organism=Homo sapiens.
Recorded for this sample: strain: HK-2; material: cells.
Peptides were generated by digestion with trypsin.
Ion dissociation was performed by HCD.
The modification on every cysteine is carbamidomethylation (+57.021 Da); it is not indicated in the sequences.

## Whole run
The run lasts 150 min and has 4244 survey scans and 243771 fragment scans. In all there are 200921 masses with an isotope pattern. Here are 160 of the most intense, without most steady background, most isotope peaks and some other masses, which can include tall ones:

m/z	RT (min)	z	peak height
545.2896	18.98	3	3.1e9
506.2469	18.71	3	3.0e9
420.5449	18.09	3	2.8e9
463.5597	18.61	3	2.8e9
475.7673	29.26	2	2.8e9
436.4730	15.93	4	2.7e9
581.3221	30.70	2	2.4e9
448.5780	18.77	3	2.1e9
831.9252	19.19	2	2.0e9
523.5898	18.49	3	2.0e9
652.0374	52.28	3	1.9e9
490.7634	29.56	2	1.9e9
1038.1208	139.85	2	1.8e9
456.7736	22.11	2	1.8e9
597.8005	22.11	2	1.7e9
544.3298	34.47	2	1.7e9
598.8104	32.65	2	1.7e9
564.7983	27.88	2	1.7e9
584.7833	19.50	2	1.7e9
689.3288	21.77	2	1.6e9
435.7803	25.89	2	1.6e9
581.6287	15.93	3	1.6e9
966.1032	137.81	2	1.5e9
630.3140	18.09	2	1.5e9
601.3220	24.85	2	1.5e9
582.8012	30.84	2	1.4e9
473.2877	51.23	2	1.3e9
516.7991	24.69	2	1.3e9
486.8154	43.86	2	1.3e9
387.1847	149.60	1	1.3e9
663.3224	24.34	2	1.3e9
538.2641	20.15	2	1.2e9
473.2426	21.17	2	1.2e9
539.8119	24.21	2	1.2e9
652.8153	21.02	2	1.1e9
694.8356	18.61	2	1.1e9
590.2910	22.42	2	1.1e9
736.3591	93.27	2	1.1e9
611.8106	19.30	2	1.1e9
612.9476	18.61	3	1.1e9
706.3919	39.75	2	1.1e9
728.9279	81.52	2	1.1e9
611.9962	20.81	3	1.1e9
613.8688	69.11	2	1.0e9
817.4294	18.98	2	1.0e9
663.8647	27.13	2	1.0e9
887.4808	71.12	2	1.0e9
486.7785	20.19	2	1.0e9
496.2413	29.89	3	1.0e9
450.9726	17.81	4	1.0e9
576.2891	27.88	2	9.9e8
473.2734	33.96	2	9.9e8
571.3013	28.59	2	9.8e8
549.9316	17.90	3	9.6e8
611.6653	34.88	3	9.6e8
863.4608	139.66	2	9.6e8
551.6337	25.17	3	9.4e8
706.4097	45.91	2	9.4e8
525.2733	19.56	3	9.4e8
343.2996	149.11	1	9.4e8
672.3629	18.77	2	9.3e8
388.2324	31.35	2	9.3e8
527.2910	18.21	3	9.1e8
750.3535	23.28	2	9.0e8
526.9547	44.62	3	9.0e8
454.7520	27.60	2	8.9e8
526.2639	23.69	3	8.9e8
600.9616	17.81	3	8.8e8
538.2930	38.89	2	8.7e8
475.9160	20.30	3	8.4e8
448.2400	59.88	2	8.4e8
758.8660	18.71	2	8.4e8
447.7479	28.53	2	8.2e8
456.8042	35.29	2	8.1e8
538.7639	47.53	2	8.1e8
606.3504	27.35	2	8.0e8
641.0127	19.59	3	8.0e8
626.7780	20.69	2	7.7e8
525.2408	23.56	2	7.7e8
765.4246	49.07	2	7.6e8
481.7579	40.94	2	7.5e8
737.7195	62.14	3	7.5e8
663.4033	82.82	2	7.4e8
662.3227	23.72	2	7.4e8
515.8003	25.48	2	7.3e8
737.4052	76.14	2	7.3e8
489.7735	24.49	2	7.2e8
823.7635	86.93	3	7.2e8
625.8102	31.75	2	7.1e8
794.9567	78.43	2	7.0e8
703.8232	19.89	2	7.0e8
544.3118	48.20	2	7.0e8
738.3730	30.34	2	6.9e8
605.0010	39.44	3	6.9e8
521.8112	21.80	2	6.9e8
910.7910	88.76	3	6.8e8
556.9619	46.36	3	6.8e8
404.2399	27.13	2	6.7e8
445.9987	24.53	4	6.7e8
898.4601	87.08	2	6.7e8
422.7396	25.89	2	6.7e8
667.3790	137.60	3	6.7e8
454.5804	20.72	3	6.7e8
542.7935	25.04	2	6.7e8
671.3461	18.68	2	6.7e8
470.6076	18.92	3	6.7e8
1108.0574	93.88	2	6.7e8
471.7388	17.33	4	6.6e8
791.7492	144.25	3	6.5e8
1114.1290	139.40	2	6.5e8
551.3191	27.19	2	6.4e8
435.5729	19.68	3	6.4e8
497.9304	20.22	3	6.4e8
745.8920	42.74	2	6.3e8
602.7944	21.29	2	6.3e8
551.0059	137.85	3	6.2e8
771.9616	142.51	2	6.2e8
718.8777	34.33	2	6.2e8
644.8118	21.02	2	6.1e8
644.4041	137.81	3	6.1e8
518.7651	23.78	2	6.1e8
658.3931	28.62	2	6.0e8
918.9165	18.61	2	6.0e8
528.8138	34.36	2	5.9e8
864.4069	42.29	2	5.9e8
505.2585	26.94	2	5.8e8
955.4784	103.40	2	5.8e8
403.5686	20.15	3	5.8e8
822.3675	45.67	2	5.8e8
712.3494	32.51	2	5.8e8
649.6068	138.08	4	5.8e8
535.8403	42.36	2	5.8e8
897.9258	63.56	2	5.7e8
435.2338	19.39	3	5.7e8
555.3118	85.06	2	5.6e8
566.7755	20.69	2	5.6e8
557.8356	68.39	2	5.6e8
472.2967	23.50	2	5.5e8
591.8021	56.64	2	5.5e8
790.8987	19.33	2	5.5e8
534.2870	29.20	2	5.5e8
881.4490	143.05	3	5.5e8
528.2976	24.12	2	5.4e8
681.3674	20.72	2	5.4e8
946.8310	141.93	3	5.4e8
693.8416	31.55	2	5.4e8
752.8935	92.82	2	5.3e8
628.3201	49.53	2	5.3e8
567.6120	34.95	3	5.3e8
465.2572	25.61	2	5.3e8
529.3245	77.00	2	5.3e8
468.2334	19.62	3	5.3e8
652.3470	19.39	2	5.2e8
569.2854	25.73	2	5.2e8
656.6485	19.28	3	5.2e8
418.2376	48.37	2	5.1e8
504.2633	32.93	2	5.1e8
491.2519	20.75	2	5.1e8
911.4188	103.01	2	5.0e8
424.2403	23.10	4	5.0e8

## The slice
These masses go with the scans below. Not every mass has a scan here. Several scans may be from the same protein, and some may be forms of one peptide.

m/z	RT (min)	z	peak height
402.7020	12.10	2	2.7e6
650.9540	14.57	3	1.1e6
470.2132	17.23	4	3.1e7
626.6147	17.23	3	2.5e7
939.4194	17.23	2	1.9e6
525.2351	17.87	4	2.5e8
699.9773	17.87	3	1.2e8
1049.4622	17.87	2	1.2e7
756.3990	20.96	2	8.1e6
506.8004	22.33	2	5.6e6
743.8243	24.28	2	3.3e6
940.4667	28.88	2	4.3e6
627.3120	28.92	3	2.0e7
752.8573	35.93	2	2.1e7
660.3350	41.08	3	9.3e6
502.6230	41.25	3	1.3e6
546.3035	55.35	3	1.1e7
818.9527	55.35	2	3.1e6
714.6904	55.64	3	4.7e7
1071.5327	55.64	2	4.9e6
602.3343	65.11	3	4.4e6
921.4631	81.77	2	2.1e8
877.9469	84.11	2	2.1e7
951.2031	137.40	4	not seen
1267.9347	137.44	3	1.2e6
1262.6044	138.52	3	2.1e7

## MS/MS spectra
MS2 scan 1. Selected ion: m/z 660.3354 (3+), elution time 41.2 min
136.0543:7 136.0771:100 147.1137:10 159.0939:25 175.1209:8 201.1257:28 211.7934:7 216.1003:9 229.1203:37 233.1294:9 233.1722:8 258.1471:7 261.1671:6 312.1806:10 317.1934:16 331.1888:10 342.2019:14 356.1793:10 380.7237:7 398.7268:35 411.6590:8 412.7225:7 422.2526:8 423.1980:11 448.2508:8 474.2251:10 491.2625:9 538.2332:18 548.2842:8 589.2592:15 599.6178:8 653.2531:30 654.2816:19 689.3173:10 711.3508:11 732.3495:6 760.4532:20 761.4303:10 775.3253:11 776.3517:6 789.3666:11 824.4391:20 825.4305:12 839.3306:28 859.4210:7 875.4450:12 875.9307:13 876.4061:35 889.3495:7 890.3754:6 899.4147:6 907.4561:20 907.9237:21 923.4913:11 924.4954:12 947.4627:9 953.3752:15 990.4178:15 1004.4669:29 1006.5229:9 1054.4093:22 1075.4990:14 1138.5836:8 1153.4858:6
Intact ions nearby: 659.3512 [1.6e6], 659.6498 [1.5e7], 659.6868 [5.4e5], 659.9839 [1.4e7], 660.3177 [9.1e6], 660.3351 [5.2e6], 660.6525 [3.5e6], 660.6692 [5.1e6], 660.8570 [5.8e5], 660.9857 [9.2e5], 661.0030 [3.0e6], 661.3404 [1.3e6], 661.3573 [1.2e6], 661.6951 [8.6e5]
Possible identities:
#1 VELFLNSTAGASGGAYEHR [0.99]
Protein: Heterogeneous nuclear ribonucleoprotein H (HNRNPH1, P31943)
Peak assignments: [(175.1209, "y1"), (312.1806, "y2"), (732.3495, "y6"), (789.3666, "y7"), (876.4061, "y8"), (474.2251, "y9++"), (1004.4669, "y10"), (1075.4990, "y11"), (689.3173, "y14++"), (875.9307, "y17++"), (229.1203, "b2"), (342.2019, "b3"), (201.1257, "a2"), (216.1003, "internal-GAS"), (136.0771, "immonium Y")]

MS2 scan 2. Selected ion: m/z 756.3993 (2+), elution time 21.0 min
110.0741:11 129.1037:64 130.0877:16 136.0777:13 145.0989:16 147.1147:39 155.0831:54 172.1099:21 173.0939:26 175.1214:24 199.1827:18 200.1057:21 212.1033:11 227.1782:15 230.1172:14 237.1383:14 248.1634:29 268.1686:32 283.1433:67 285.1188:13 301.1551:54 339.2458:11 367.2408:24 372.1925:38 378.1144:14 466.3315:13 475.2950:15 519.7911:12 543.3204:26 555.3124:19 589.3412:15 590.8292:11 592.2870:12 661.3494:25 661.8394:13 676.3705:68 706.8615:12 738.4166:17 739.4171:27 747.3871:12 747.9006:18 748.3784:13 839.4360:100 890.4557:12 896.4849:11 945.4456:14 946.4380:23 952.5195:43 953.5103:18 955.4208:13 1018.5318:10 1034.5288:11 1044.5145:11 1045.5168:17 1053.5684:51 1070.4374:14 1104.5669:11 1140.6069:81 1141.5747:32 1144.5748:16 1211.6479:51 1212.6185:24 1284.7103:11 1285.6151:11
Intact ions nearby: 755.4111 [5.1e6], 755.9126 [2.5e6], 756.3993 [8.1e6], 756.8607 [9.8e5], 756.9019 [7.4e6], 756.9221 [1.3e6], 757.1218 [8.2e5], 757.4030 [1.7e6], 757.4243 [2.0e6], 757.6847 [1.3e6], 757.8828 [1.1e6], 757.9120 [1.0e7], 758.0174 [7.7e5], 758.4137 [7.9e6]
Possible identities:
#1 ATQASTLYSNNITK [0.99]
Protein: NAD(P) transhydrogenase, mitochondrial (NNT, Q13423)
Peak assignments: [(147.1147, "y1"), (248.1634, "y2"), (475.2950, "y4"), (589.3412, "y5"), (676.3705, "y6"), (839.4360, "y7"), (952.5195, "y8"), (1053.5684, "y9"), (1140.6069, "y10"), (1211.6479, "y11"), (173.0939, "b2"), (301.1551, "b3"), (372.1925, "b4"), (129.1037, "y1-H2O"), (130.0877, "y1-NH3"), (661.3494, "y12-H2O++"), (661.8394, "y12-NH3++"), (155.0831, "b2-H2O"), (283.1433, "b3-H2O"), (145.0989, "a2"), (747.3871, "parent-H2O++"), (172.1099, "internal-QA-CO"), (200.1057, "internal-QA"), (230.1172, "internal-TQ"), (136.0777, "immonium Y")]

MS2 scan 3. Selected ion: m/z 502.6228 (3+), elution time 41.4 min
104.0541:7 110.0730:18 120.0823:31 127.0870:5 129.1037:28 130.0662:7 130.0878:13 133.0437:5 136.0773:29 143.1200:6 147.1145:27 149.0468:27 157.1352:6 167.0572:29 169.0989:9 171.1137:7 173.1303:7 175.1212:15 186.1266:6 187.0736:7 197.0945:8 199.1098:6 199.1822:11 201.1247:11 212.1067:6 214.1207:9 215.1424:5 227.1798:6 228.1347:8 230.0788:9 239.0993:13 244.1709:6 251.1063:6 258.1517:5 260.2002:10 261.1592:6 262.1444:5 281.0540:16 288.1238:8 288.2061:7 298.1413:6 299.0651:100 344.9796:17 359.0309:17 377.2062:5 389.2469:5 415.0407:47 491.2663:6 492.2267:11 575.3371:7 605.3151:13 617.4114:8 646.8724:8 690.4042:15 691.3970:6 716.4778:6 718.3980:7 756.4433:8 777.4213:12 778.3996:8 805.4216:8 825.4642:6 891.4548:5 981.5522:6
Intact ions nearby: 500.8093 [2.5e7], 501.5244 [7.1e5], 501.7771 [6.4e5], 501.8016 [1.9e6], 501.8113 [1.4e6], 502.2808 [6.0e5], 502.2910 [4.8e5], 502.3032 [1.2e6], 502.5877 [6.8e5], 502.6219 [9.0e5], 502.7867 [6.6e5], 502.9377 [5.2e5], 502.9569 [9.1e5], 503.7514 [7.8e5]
Possible identities:
#1 VNPTLGVHEADLLK [0.85]
Protein: NAD(P) transhydrogenase, mitochondrial (NNT, Q13423)
Peak assignments: [(147.1145, "y1"), (260.2002, "y2"), (825.4642, "y7"), (981.5522, "y9"), (646.8724, "y12++"), (214.1207, "b2"), (129.1037, "y1-H2O"), (130.0878, "y1-NH3"), (197.0945, "b2-NH3"), (186.1266, "a2"), (110.0730, "immonium H")]

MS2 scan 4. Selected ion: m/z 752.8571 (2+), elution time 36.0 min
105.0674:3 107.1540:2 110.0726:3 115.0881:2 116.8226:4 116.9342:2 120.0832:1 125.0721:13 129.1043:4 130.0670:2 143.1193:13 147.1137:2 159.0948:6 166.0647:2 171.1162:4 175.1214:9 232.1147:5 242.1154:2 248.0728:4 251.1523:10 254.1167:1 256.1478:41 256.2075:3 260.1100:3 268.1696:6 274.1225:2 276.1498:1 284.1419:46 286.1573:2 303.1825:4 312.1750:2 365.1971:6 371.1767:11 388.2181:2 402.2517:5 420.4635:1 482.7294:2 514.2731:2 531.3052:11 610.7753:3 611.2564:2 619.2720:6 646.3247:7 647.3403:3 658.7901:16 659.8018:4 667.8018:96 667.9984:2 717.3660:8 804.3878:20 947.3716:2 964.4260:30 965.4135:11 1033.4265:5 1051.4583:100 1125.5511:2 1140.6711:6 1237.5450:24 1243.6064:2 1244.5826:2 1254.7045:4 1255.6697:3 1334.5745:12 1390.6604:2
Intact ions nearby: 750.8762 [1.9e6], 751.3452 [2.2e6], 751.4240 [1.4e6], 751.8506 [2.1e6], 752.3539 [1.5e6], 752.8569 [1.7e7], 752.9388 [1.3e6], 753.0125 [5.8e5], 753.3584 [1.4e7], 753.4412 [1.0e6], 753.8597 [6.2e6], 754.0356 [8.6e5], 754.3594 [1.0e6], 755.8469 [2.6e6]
Possible identities:
#1 GLPWSCSADEVQR [0.99]
Protein: Heterogeneous nuclear ribonucleoprotein H (HNRNPH1, P31943)
Peak assignments: [(175.1214, "y1"), (303.1825, "y2"), (402.2517, "y3"), (531.3052, "y4"), (646.3247, "y5"), (717.3660, "y6"), (804.3878, "y7"), (964.4260, "y8"), (1051.4583, "y9"), (1237.5450, "y10"), (619.2720, "y10++"), (667.8018, "y11++"), (171.1162, "b2"), (268.1696, "b3"), (286.1573, "y2-NH3"), (514.2731, "y4-NH3"), (658.7901, "y11-H2O++"), (143.1193, "a2"), (248.0728, "internal-SC"), (256.1478, "internal-PW-CO"), (274.1225, "internal-WS"), (284.1419, "internal-PW"), (371.1767, "internal-PWS"), (159.0948, "immonium W")]

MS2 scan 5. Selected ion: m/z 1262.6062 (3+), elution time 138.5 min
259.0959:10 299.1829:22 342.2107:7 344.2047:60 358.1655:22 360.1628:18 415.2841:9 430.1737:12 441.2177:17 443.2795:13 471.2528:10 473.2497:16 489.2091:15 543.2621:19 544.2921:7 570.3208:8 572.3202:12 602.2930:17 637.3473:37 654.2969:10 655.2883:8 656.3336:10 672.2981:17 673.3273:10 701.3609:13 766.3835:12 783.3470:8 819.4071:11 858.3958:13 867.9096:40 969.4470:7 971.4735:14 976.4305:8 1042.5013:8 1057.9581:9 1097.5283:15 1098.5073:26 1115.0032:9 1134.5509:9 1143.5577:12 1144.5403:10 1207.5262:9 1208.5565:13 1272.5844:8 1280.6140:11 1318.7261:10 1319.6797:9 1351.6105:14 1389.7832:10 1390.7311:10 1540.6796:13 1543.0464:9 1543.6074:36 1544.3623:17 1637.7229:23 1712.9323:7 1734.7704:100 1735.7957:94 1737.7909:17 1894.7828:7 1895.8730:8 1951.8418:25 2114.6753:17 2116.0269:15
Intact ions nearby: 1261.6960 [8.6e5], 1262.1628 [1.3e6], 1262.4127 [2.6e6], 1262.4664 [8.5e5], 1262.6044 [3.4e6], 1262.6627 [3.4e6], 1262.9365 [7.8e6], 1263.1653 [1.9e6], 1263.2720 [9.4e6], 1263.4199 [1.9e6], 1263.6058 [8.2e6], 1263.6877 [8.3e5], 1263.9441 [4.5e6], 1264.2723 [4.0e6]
Possible identities:
#1 VLMVEEPSMNLEWLYGCPPPYHTFEEPVYMK [0.90]
Protein: Cytochrome c oxidase subunit 1 (MT-CO1, P00395)
Peak assignments: [(441.2177, "y3"), (637.3473, "y5"), (766.3835, "y6"), (1042.5013, "y8"), (1143.5577, "y9"), (1280.6140, "y10"), (819.4071, "y13++"), (867.9096, "y14++"), (1951.8418, "y16"), (976.4305, "y16++"), (1057.9581, "y17++"), (344.2047, "b3"), (443.2795, "b4"), (572.3202, "b5"), (701.3609, "b6"), (358.1655, "internal-VEE"), (360.1628, "internal-MVE"), (473.2497, "internal-LMVE"), (489.2091, "internal-MVEE"), (543.2621, "internal-NLEW")]

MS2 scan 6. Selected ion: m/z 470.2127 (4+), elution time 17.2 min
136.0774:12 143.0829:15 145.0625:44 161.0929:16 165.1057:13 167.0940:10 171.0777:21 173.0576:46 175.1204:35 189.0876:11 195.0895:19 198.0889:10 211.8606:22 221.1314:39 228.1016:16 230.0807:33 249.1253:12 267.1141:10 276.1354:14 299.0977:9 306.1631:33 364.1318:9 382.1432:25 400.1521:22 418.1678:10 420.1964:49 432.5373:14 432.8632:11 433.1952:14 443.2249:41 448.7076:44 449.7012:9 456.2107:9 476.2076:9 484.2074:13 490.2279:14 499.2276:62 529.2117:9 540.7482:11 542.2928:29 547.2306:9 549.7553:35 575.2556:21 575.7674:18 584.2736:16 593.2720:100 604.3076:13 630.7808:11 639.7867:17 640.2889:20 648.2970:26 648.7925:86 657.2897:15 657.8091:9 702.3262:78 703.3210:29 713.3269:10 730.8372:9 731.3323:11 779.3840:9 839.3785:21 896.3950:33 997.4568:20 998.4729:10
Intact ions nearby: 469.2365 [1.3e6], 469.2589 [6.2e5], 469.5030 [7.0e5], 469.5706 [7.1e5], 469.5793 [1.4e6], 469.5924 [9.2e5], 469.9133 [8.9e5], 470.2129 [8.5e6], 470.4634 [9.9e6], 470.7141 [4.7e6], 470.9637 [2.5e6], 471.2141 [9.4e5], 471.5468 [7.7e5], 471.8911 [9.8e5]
Possible identities:
#1 DGGSTFQSTTGHCVHMR [0.99]
Protein: Heterogeneous nuclear ribonucleoprotein H (HNRNPH1, P31943)
Peak assignments: [(175.1204, "y1"), (306.1631, "y2"), (443.2249, "y3"), (542.2928, "y4"), (702.3262, "y5"), (839.3785, "y6"), (420.1964, "y6++"), (448.7076, "y7++"), (997.4568, "y8"), (499.2276, "y8++"), (549.7553, "y9++"), (593.2720, "y10++"), (730.8372, "y12++"), (173.0576, "b2"), (230.0807, "b3"), (490.2279, "y8-H2O++"), (540.7482, "y9-H2O++"), (584.2736, "y10-H2O++"), (648.2970, "y11-H2O++"), (648.7925, "y11-NH3++"), (299.0977, "b4-H2O"), (400.1521, "b5-H2O"), (145.0625, "a2"), (161.0929, "internal-ST-CO"), (167.0940, "internal-GH-CO"), (171.0777, "internal-ST-H2O"), (189.0876, "internal-ST"), (195.0895, "internal-GH"), (221.1314, "internal-TF-CO"), (249.1253, "internal-TF"), (276.1354, "internal-FQ"), (731.3323, "y12++ iso1")]

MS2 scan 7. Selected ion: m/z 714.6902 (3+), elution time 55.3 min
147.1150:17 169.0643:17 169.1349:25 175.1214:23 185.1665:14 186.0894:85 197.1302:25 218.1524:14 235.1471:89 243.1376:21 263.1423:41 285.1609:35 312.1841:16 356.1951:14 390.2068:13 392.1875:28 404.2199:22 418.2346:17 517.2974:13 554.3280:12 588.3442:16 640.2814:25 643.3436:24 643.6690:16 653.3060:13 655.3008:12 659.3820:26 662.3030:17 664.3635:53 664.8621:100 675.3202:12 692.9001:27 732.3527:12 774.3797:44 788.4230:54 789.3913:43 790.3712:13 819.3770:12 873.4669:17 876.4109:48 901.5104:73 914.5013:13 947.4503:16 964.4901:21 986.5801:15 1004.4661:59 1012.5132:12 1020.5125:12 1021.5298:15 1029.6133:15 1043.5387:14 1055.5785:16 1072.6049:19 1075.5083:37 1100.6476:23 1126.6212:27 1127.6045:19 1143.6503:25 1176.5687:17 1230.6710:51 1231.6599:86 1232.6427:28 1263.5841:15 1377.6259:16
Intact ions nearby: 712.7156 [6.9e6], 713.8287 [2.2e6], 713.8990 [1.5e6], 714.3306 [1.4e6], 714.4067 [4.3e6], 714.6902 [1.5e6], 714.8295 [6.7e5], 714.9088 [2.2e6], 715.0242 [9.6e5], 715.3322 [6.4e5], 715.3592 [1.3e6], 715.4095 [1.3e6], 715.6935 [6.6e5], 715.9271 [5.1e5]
Compared with scan 1, the neutral mass is about 163.06 Da heavier. Recurring here: that scan's y1, y2, y6, y8, y10 and y11. Moved by the same mass: scan 1's b2 to 392.1875 (b3 here).
Possible identities:
#1 YVELFLNSTAGASGGAYEHR [0.99]
Protein: Heterogeneous nuclear ribonucleoprotein H (HNRNPH1, P31943)
Peak assignments: [(175.1214, "y1"), (312.1841, "y2"), (675.3202, "y5"), (732.3527, "y6"), (876.4109, "y8"), (947.4503, "y9"), (1004.4661, "y10"), (1075.5083, "y11"), (1176.5687, "y12"), (1263.5841, "y13"), (1377.6259, "y14"), (263.1423, "b2"), (392.1875, "b3"), (235.1471, "a2"), (186.0894, "internal-GGA"), (390.2068, "internal-ELF")]

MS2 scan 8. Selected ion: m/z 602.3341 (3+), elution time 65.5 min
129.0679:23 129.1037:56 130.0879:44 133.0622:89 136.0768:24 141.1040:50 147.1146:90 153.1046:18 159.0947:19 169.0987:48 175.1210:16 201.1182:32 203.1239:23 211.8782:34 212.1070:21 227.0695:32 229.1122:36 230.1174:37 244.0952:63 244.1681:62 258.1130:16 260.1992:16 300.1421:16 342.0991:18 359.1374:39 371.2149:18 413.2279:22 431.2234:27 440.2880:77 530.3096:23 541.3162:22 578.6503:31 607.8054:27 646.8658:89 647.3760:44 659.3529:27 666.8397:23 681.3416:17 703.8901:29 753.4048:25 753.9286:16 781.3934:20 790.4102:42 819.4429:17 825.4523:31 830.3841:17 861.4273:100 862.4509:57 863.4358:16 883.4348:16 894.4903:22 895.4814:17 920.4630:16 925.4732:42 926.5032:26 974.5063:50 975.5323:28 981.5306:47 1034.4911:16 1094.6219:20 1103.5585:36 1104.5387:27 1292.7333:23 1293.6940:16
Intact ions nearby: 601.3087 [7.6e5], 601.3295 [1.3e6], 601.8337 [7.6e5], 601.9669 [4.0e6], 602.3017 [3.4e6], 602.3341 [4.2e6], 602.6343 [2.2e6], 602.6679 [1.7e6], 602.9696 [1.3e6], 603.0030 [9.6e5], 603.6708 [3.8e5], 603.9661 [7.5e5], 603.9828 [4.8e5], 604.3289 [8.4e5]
Against scan 3, this peptide measures about 299.13 Da heavier. Shared peaks include scan 3's y1, y2, y7, y9 and y12++.
Possible identities:
#1 APMVNPTLGVHEADLLK [0.99]
Protein: NAD(P) transhydrogenase, mitochondrial (NNT, Q13423)
Peak assignments: [(147.1146, "y1"), (260.1992, "y2"), (825.4523, "y7"), (413.2279, "y7++"), (981.5306, "y9"), (1094.6219, "y10"), (1292.7333, "y12"), (646.8658, "y12++"), (703.8901, "y13++"), (753.4048, "y14++"), (578.6503, "y16+++"), (169.0987, "b2"), (300.1421, "b3"), (129.1037, "y1-H2O"), (130.0879, "y1-NH3"), (863.4358, "b9-H2O"), (141.1040, "a2")]

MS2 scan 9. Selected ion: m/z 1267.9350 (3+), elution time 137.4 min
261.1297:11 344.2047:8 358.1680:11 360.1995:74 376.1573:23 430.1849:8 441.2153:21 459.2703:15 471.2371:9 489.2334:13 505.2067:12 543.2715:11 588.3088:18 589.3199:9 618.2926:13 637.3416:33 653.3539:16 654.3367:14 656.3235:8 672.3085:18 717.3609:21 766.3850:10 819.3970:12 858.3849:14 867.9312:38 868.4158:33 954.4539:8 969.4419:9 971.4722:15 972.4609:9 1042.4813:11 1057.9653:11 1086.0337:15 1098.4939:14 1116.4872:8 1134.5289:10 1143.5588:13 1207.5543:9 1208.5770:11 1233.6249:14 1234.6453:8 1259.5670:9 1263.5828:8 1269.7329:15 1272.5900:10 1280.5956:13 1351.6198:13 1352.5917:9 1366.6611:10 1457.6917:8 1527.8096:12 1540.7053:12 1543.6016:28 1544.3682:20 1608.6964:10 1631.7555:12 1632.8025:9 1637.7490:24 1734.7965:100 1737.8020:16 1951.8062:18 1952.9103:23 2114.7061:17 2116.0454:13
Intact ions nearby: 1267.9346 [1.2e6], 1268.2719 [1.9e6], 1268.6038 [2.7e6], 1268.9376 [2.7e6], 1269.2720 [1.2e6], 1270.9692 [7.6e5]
Relative to scan 5, the neutral mass is about 15.99 Da heavier. The peaks in common include scan 5's y3, y5, y6, y8, y9, y10, y13++ and y17++. Shifted by that mass: that scan's b3 to 360.1995, b4 to 459.2703, b5 to 588.3088, b6 to 717.3609.
Possible identities:
#1 VLM[Oxidation]VEEPSMNLEWLYGCPPPYHTFEEPVYMK [0.99]
Protein: Cytochrome c oxidase subunit 1 (MT-CO1, P00395)
Peak assignments: [(441.2153, "y3"), (637.3416, "y5"), (766.3850, "y6"), (1042.4813, "y8"), (1143.5588, "y9"), (1280.5956, "y10"), (1540.7053, "y12"), (1637.7490, "y13"), (819.3970, "y13++"), (1734.7965, "y14"), (1057.9653, "y17++"), (1207.5543, "y19++"), (360.1995, "b3"), (459.2703, "b4"), (588.3088, "b5"), (717.3609, "b6"), (1631.7555, "b27++"), (261.1297, "y2-NH3"), (1263.5828, "y10-NH3"), (653.3539, "b6-CH4SO"), (376.1573, "internal-M[Oxidation]VE"), (489.2334, "internal-EPVY"), (672.3085, "internal-PSMNLE")]

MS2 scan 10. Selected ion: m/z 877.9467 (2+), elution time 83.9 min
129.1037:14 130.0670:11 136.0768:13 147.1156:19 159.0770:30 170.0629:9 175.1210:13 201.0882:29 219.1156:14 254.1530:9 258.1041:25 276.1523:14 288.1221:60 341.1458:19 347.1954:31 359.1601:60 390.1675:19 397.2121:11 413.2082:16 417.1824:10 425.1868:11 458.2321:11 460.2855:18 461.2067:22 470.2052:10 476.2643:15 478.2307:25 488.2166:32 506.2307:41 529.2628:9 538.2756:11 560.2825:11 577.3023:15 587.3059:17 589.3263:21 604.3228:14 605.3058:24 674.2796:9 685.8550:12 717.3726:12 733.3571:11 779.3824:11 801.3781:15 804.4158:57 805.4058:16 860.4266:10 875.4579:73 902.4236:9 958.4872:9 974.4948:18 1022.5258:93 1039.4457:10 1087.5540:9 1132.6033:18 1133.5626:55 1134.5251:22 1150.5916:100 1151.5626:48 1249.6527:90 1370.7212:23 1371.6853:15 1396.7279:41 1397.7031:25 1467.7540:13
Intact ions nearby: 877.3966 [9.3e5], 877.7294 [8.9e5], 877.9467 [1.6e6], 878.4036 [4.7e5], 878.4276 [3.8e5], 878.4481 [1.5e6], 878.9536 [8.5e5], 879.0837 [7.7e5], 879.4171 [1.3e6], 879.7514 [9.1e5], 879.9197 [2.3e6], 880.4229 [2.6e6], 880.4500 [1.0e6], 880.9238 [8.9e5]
Possible identities:
#1 TGEAFVQFASQEIAEK [0.50]
#2 TGEAFVQFASQELAEK [0.50]
The sequence fits with Ile and with Leu.
Protein: Heterogeneous nuclear ribonucleoprotein H (HNRNPH1, P31943) (or a close relative)
Peak assignments for the first candidate: [(147.1156, "y1"), (347.1954, "y3"), (460.2855, "y4"), (589.3263, "y5"), (717.3726, "y6"), (804.4158, "y7"), (875.4579, "y8"), (1022.5258, "y9"), (1150.5916, "y10"), (1249.6527, "y11"), (1396.7279, "y12"), (1467.7540, "y13"), (159.0770, "b2"), (288.1221, "b3"), (359.1601, "b4"), (506.2307, "b5"), (605.3058, "b6"), (733.3571, "b7"), (129.1037, "y1-H2O"), (1133.5626, "y10-NH3"), (341.1458, "b4-H2O"), (488.2166, "b5-H2O"), (577.3023, "a6"), (201.0882, "internal-EA"), (219.1156, "internal-AF"), (458.2321, "internal-SQEI")]

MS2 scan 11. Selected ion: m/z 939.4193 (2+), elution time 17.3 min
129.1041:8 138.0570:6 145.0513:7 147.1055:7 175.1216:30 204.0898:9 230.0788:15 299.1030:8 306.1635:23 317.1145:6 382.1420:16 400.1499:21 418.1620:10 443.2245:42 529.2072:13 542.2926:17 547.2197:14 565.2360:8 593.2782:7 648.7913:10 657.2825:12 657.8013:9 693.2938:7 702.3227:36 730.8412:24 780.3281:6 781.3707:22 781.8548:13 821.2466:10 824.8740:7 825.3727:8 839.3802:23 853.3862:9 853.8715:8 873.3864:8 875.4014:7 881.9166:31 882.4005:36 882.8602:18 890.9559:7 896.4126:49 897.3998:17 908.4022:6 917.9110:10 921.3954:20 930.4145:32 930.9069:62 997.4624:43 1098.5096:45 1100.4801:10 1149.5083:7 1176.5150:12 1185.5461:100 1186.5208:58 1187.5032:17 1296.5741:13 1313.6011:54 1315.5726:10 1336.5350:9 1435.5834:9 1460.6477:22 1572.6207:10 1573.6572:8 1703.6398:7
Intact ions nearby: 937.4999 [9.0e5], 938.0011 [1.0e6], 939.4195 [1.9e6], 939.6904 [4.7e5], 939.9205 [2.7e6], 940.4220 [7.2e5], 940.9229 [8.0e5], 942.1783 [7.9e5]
Same neutral mass as scan 6, in a different charge state and at about the same time. Shared peaks include that scan's y2, y3, y4, y5, y6, y8, y10++ and y12++.
Possible identities:
#1 DGGSTFQSTTGHCVHMR [0.99]
Protein: Heterogeneous nuclear ribonucleoprotein H (HNRNPH1, P31943)
Peak assignments: [(175.1216, "y1"), (306.1635, "y2"), (443.2245, "y3"), (542.2926, "y4"), (702.3227, "y5"), (839.3802, "y6"), (896.4126, "y7"), (997.4624, "y8"), (1098.5096, "y9"), (1185.5461, "y10"), (593.2782, "y10++"), (1313.6011, "y11"), (1460.6477, "y12"), (730.8412, "y12++"), (781.3707, "y13++"), (824.8740, "y14++"), (853.3862, "y15++"), (881.9166, "y16++"), (230.0788, "b3"), (317.1145, "b4"), (418.1620, "b5"), (565.2360, "b6"), (693.2938, "b7"), (780.3281, "b8"), (1176.5150, "b12"), (1336.5350, "b13"), (1435.5834, "b14"), (1296.5741, "y11-NH3"), (648.7913, "y11-NH3++"), (873.3864, "y16-NH3++"), (299.1030, "b4-H2O"), (400.1499, "b5-H2O"), (547.2197, "b6-H2O"), (930.4145, "parent-H2O++"), (930.9069, "parent-NH3++"), (825.3727, "y14++ iso1")]

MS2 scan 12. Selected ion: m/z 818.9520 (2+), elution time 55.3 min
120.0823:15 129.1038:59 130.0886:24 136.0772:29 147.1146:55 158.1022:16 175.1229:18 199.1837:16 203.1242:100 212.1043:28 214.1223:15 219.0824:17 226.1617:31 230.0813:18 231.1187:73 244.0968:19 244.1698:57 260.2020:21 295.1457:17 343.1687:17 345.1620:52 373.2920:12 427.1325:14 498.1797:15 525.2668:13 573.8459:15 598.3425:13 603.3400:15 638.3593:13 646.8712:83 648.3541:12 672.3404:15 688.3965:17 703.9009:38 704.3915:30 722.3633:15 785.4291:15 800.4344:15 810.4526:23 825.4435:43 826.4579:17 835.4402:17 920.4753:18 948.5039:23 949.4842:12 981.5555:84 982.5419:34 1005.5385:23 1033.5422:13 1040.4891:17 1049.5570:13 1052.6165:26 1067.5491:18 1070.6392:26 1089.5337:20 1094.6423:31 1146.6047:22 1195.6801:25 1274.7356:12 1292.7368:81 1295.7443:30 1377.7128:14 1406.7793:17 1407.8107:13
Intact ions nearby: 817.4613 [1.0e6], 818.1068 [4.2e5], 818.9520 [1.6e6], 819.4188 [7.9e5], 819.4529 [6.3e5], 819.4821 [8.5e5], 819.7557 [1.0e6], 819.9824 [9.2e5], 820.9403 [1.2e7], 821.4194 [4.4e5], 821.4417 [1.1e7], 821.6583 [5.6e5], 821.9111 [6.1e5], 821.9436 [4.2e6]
Compared with scan 3, the neutral mass is about 131.04 Da heavier. The peaks in common include that scan's y1, y2, y9 and y12++. Moved by the same mass: scan 3's b2 to 345.1620 (b3 here).
Possible identities:
#1 MVNPTLGVHEADLLK [0.99]
Protein: NAD(P) transhydrogenase, mitochondrial (NNT, Q13423)
Peak assignments: [(147.1146, "y1"), (260.2020, "y2"), (688.3965, "y6"), (981.5555, "y9"), (1094.6423, "y10"), (1195.6801, "y11"), (598.3425, "y11++"), (1292.7368, "y12"), (646.8712, "y12++"), (1406.7793, "y13"), (703.9009, "y13++"), (231.1187, "b2"), (345.1620, "b3"), (1377.7128, "b13"), (129.1038, "y1-H2O"), (130.0886, "y1-NH3"), (1274.7356, "y12-H2O"), (638.3593, "y12-NH3++"), (203.1242, "a2"), (212.1043, "internal-NP"), (214.1223, "internal-VN")]

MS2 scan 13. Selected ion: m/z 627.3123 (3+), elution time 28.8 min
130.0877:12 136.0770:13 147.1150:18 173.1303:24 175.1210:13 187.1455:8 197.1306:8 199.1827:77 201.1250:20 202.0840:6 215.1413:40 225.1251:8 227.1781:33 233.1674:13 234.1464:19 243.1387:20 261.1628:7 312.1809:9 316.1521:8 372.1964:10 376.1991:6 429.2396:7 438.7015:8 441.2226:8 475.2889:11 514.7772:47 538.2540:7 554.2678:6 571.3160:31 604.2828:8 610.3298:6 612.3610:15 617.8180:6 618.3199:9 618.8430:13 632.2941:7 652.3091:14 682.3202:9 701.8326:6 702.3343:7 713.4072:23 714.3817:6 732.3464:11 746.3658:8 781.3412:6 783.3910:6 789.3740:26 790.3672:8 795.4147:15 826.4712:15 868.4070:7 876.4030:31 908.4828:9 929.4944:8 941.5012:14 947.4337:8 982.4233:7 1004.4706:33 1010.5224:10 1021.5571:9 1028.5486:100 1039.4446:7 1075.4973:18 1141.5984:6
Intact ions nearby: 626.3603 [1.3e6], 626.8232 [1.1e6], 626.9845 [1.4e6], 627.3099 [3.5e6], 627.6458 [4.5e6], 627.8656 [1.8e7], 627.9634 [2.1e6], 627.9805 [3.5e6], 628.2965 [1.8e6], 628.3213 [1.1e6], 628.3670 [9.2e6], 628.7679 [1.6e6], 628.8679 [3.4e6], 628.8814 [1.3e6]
Compared with scan 1, the neutral mass is about 99.07 Da lighter. Recurring here: scan 1's y1, y2, y6, y7, y8, y10 and y11. Shifted by that mass: scan 1's b3 to 243.1387 (b2 here).
Possible identities:
#1 ELFLNSTAGASGGAYEHR [0.99]
Protein: Heterogeneous nuclear ribonucleoprotein H (HNRNPH1, P31943)
Peak assignments: [(175.1210, "y1"), (312.1809, "y2"), (441.2226, "y3"), (604.2828, "y4"), (732.3464, "y6"), (789.3740, "y7"), (876.4030, "y8"), (438.7015, "y8++"), (947.4337, "y9"), (1004.4706, "y10"), (1075.4973, "y11"), (538.2540, "y11++"), (632.2941, "y13++"), (243.1387, "b2"), (225.1251, "b2-H2O"), (372.1964, "b3-H2O"), (215.1413, "a2"), (202.0840, "internal-SGG"), (136.0770, "immonium Y")]

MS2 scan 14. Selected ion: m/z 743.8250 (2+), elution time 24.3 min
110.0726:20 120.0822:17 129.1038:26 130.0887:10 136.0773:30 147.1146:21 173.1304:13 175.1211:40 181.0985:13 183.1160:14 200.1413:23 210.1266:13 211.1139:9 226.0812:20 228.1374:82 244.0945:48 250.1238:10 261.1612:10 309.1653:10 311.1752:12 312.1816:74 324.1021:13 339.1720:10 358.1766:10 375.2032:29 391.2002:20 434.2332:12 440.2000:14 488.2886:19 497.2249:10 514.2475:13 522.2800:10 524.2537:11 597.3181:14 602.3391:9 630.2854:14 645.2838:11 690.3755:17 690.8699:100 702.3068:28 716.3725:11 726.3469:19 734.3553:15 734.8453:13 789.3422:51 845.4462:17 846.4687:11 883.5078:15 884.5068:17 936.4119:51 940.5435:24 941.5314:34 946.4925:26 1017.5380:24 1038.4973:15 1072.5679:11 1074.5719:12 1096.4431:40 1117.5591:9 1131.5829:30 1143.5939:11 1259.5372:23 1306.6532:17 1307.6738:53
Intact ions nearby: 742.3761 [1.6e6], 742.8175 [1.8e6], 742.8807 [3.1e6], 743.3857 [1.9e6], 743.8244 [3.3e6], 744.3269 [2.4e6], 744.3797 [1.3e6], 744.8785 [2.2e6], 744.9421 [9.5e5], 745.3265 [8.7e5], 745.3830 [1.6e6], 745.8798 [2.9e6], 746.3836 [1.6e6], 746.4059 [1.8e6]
Possible identities:
#1 LNYCFSGMSDHR [0.99]
Protein: Heterogeneous nuclear ribonucleoprotein H (HNRNPH1, P31943) (or a close relative)
Peak assignments: [(175.1211, "y1"), (312.1816, "y2"), (514.2475, "y4"), (645.2838, "y5"), (702.3068, "y6"), (789.3422, "y7"), (936.4119, "y8"), (1096.4431, "y9"), (228.1374, "b2"), (391.2002, "b3"), (210.1266, "b2-H2O"), (200.1413, "a2"), (110.0726, "immonium H"), (120.0822, "immonium F"), (136.0773, "immonium Y")]

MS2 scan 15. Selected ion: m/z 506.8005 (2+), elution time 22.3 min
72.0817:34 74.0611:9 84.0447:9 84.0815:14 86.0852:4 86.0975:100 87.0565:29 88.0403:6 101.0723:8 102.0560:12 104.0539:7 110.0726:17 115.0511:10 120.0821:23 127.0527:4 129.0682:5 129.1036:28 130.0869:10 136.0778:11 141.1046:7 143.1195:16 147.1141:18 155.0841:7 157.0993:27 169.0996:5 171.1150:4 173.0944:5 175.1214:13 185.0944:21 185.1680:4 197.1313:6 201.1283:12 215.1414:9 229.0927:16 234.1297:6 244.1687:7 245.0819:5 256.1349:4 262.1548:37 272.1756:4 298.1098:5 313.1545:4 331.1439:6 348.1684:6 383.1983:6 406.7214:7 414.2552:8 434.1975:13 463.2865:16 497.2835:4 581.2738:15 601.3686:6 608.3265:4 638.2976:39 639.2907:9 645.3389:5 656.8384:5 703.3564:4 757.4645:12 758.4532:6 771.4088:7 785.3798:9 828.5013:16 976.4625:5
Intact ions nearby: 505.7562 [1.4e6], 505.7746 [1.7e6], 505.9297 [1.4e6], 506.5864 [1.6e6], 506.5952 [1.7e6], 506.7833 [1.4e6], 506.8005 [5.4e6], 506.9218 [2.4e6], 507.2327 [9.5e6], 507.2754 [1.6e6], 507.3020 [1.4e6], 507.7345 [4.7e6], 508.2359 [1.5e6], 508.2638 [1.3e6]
Possible identities:
#1 SPAGVQNLVK [0.85]
Protein: NAD(P) transhydrogenase, mitochondrial (NNT, Q13423)
Peak assignments: [(147.1141, "y1"), (601.3686, "y5"), (757.4645, "y7"), (828.5013, "y8"), (463.2865, "y9++"), (185.0944, "b2"), (256.1349, "b3"), (313.1545, "b4"), (129.1036, "y1-H2O"), (130.0869, "y1-NH3"), (157.0993, "a2"), (72.0817, "immonium V"), (84.0447, "immonium Q-NH3"), (84.0815, "immonium K-NH3"), (86.0975, "immonium L/I"), (87.0565, "immonium N"), (101.0723, "immonium Q")]

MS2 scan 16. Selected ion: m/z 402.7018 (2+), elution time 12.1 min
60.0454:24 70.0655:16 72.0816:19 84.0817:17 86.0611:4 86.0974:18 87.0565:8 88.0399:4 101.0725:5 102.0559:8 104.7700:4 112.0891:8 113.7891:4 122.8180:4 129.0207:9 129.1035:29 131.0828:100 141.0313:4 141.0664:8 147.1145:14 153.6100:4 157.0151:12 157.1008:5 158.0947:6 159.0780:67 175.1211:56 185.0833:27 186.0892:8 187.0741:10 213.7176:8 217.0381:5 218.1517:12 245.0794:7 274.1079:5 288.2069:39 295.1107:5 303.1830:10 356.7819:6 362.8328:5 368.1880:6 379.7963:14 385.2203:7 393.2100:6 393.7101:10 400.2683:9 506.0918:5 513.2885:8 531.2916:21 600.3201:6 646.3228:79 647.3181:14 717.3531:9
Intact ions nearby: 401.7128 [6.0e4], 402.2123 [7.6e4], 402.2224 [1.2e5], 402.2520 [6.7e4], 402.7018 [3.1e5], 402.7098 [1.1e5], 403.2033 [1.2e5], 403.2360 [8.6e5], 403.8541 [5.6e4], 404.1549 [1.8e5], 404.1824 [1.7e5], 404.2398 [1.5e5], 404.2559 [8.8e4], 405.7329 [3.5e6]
Compared with scan 4, the neutral mass is about 700.31 Da lighter. Recurring here: scan 4's y1, y2, y4, y5 and y6.
Possible identities:
#1 SADEVQR [0.95]
Protein: Heterogeneous nuclear ribonucleoprotein H (HNRNPH1, P31943)
Peak assignments: [(175.1211, "y1"), (303.1830, "y2"), (531.2916, "y4"), (646.3228, "y5"), (717.3531, "y6"), (159.0780, "b2"), (274.1079, "b3"), (158.0947, "y1-NH3"), (385.2203, "y3-NH3"), (513.2885, "y4-H2O"), (141.0664, "b2-H2O"), (60.0454, "a1"), (131.0828, "a2"), (187.0741, "internal-AD"), (245.0794, "internal-DE"), (72.0816, "immonium V"), (88.0399, "immonium D"), (101.0725, "immonium Q"), (102.0559, "immonium E"), (112.0891, "immonium R-NH3")]

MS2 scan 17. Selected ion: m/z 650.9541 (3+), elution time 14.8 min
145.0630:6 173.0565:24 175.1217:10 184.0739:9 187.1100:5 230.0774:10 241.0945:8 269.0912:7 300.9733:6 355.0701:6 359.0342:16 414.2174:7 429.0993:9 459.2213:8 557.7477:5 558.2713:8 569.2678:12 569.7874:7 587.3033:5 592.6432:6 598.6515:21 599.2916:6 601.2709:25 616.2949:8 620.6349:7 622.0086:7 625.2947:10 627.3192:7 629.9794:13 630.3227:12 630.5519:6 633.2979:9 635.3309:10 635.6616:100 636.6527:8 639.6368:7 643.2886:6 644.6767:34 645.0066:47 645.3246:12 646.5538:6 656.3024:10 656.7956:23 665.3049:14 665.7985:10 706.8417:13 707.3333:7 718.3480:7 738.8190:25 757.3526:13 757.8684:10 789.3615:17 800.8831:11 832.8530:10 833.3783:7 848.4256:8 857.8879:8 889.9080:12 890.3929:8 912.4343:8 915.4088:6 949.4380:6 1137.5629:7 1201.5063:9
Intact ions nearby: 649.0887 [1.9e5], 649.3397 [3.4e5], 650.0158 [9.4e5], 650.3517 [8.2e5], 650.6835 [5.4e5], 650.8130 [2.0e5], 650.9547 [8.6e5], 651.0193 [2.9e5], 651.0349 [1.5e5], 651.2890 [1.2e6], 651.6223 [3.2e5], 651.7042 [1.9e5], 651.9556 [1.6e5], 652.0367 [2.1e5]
Possible identities:
#1 GDGGSTFQSTTGHCVHM[Oxidation]R [0.99]
Protein: Heterogeneous nuclear ribonucleoprotein H (HNRNPH1, P31943)
Peak assignments: [(175.1217, "y1"), (459.2213, "y3"), (558.2713, "y4"), (557.7477, "y9++"), (1201.5063, "y10"), (601.2709, "y10++"), (665.3049, "y11++"), (738.8190, "y12++"), (789.3615, "y13++"), (832.8530, "y14++"), (173.0565, "b2"), (230.0774, "b3"), (569.2678, "y10-CH4SO++"), (633.2979, "y11-CH4SO++"), (757.3526, "y13-CH4SO++"), (269.0912, "b4-H2O"), (145.0630, "a2")]

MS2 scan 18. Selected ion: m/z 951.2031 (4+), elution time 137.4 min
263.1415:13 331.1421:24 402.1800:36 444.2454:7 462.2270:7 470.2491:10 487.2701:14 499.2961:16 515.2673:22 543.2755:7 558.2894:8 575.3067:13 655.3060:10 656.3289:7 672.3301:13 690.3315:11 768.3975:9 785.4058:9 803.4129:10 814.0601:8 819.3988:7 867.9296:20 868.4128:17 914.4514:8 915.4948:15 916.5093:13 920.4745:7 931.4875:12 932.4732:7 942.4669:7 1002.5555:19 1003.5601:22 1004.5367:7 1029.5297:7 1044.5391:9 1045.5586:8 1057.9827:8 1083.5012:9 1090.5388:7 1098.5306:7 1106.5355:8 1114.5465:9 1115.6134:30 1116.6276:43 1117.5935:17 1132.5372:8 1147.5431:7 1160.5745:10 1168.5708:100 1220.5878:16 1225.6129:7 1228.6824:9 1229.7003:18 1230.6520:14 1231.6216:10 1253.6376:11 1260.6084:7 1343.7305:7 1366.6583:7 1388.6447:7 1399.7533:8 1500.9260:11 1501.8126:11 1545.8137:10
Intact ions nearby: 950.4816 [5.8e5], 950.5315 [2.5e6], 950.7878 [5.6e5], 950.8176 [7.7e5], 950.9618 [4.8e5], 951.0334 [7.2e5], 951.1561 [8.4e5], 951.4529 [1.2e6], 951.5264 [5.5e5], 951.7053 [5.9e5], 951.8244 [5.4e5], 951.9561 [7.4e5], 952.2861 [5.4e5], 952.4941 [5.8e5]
Possible identities:
#1 VLMVEEPSM[Oxidation]NLEWLYGCPPPYHTFEEPVYMK [0.35]
#2 VLM[Oxidation]VEEPSMNLEWLYGCPPPYHTFEEPVYMK [0.20]
The peaks do not settle the modification site.
Protein: Cytochrome c oxidase subunit 1 (MT-CO1, P00395), if the peptide is right
Peak assignments for the first candidate: [(819.3988, "y13++"), (867.9296, "y14++"), (1057.9827, "y17++"), (1388.6447, "b12")]
Probable co-eluting peptide: SGWALPPAPHSYINEWLQIDLGEEK [z=3] - b3 331.1421, b4 402.1800, y5 575.3067, y6 690.3315, y7 803.4129

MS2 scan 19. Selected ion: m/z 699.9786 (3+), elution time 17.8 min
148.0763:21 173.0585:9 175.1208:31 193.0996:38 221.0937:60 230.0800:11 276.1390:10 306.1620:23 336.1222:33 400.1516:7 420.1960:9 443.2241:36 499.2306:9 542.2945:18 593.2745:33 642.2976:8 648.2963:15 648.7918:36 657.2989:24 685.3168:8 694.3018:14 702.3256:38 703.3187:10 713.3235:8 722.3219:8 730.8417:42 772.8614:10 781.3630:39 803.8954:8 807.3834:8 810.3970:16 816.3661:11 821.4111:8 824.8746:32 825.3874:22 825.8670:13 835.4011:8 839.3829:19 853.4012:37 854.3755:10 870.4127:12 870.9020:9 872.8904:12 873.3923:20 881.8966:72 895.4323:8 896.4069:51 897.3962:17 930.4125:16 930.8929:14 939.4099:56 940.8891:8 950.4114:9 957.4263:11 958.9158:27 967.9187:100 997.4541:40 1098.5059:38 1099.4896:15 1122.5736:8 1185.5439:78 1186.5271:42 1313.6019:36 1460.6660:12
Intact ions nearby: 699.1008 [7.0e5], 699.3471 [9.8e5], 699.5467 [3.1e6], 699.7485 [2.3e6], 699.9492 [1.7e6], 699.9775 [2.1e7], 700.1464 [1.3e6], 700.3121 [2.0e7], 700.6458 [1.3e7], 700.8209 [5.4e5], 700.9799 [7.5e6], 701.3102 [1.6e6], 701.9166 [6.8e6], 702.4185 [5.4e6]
Relative to scan 11, this peptide measures about 220.09 Da heavier. The peaks in common include that scan's y10++, y11, y12, y12++, y13++, y14++, y15++ and y16++.
Possible identities:
#1 YGDGGSTFQSTTGHCVHMR [0.99]
Protein: Heterogeneous nuclear ribonucleoprotein H (HNRNPH1, P31943)
Peak assignments: [(175.1208, "y1"), (306.1620, "y2"), (443.2241, "y3"), (542.2945, "y4"), (702.3256, "y5"), (839.3829, "y6"), (420.1960, "y6++"), (896.4069, "y7"), (997.4541, "y8"), (499.2306, "y8++"), (1098.5059, "y9"), (1185.5439, "y10"), (593.2745, "y10++"), (1313.6019, "y11"), (657.2989, "y11++"), (1460.6660, "y12"), (730.8417, "y12++"), (781.3630, "y13++"), (824.8746, "y14++"), (853.4012, "y15++"), (881.8966, "y16++"), (939.4099, "y17++"), (967.9187, "y18++"), (221.0937, "b2"), (336.1222, "b3"), (648.2963, "y11-H2O++"), (648.7918, "y11-NH3++"), (722.3219, "y12-NH3++"), (816.3661, "y14-NH3++"), (872.8904, "y16-H2O++"), (873.3923, "y16-NH3++"), (930.4125, "y17-H2O++"), (930.8929, "y17-NH3++"), (958.9158, "y18-H2O++"), (193.0996, "a2"), (694.3018, "parent-NH3+++"), (173.0585, "internal-GD"), (230.0800, "internal-GDG"), (276.1390, "internal-FQ")]

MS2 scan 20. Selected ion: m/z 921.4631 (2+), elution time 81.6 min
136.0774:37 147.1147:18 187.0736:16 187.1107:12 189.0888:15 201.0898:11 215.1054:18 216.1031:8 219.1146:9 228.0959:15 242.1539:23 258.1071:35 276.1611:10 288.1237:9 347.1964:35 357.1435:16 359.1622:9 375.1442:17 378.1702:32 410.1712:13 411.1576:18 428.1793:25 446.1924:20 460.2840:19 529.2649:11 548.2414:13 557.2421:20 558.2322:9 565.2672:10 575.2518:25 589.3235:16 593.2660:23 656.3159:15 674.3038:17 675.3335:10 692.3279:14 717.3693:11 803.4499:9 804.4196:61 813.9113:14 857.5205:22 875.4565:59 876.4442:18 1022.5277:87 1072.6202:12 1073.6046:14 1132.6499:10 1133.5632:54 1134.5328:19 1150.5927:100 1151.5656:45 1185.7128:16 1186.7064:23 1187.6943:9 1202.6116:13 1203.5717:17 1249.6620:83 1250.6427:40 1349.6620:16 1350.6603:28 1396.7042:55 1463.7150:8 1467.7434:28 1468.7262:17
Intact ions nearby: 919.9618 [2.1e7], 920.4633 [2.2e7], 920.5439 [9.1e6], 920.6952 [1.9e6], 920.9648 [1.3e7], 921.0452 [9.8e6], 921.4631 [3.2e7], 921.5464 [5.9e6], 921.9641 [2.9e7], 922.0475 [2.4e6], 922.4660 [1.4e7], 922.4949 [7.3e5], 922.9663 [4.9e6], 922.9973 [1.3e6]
Possible identities:
#1 STGEAFVQFASQEIAEK [0.99]
Protein: Heterogeneous nuclear ribonucleoprotein H (HNRNPH1, P31943) (or a close relative)
Peak assignments: [(147.1147, "y1"), (276.1611, "y2"), (347.1964, "y3"), (460.2840, "y4"), (589.3235, "y5"), (717.3693, "y6"), (804.4196, "y7"), (875.4565, "y8"), (1022.5277, "y9"), (1150.5927, "y10"), (1249.6620, "y11"), (1396.7042, "y12"), (1467.7434, "y13"), (189.0888, "b2"), (375.1442, "b4"), (446.1924, "b5"), (593.2660, "b6"), (692.3279, "b7"), (1133.5632, "y10-NH3"), (228.0959, "b3-H2O"), (357.1435, "b4-H2O"), (428.1793, "b5-H2O"), (575.2518, "b6-H2O"), (674.3038, "b7-H2O"), (565.2672, "a6"), (187.0736, "internal-GE"), (201.0898, "internal-EA"), (219.1146, "internal-AF"), (288.1237, "internal-TGE"), (359.1622, "internal-TGEA")]

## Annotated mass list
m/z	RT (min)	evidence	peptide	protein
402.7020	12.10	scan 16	SADEVQR	HNRNPH1
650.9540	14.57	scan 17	GDGGSTFQSTTGHCVHM[Oxidation]R	HNRNPH1
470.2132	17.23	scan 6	DGGSTFQSTTGHCVHMR	HNRNPH1
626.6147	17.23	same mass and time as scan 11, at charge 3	DGGSTFQSTTGHCVHMR	HNRNPH1
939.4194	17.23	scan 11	DGGSTFQSTTGHCVHMR	HNRNPH1
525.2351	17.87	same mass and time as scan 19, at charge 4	YGDGGSTFQSTTGHCVHMR	HNRNPH1
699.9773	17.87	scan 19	YGDGGSTFQSTTGHCVHMR	HNRNPH1
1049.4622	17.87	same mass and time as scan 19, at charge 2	YGDGGSTFQSTTGHCVHMR	HNRNPH1
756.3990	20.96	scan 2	ATQASTLYSNNITK	NNT
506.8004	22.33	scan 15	SPAGVQNLVK	NNT
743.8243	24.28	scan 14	LNYCFSGMSDHR	HNRNPH1 (or a close relative)
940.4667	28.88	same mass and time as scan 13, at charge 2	ELFLNSTAGASGGAYEHR	HNRNPH1
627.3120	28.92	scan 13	ELFLNSTAGASGGAYEHR	HNRNPH1
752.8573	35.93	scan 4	GLPWSCSADEVQR	HNRNPH1
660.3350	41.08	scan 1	VELFLNSTAGASGGAYEHR	HNRNPH1
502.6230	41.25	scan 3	VNPTLGVHEADLLK	NNT
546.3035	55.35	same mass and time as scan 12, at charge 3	MVNPTLGVHEADLLK	NNT
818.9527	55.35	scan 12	MVNPTLGVHEADLLK	NNT
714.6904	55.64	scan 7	YVELFLNSTAGASGGAYEHR	HNRNPH1
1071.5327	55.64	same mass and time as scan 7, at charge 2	YVELFLNSTAGASGGAYEHR	HNRNPH1
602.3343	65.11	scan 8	APMVNPTLGVHEADLLK	NNT
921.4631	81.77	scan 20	STGEAFVQFASQEIAEK	HNRNPH1 (or a close relative)
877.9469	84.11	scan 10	TGEAFVQFASQEIAEK (I or L uncertain)	HNRNPH1 (or a close relative)
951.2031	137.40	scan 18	VLMVEEPSM[Oxidation]NLEWLYGCPPPYHTFEEPVYMK (only a guess)	MT-CO1, if the peptide is right
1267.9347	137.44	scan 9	VLM[Oxidation]VEEPSMNLEWLYGCPPPYHTFEEPVYMK	MT-CO1
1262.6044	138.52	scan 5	VLMVEEPSMNLEWLYGCPPPYHTFEEPVYMK	MT-CO1

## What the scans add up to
- Scans 1, 4, 6, 7, 10, 11, 13, 14, 16, 17, 19 and 20: 11 peptides of Heterogeneous nuclear ribonucleoprotein H (HNRNPH1, P31943). These scans cover residues 17-29, 151-167, 264-294 and 356-375 of its 449 residues. 3 of the peptides could also come from a close relative.
- Scans 2, 3, 8, 12 and 15: 5 peptides of NAD(P) transhydrogenase, mitochondrial (NNT, Q13423). These scans cover residues 75-84, 130-146 and 381-394 of its 1086 residues.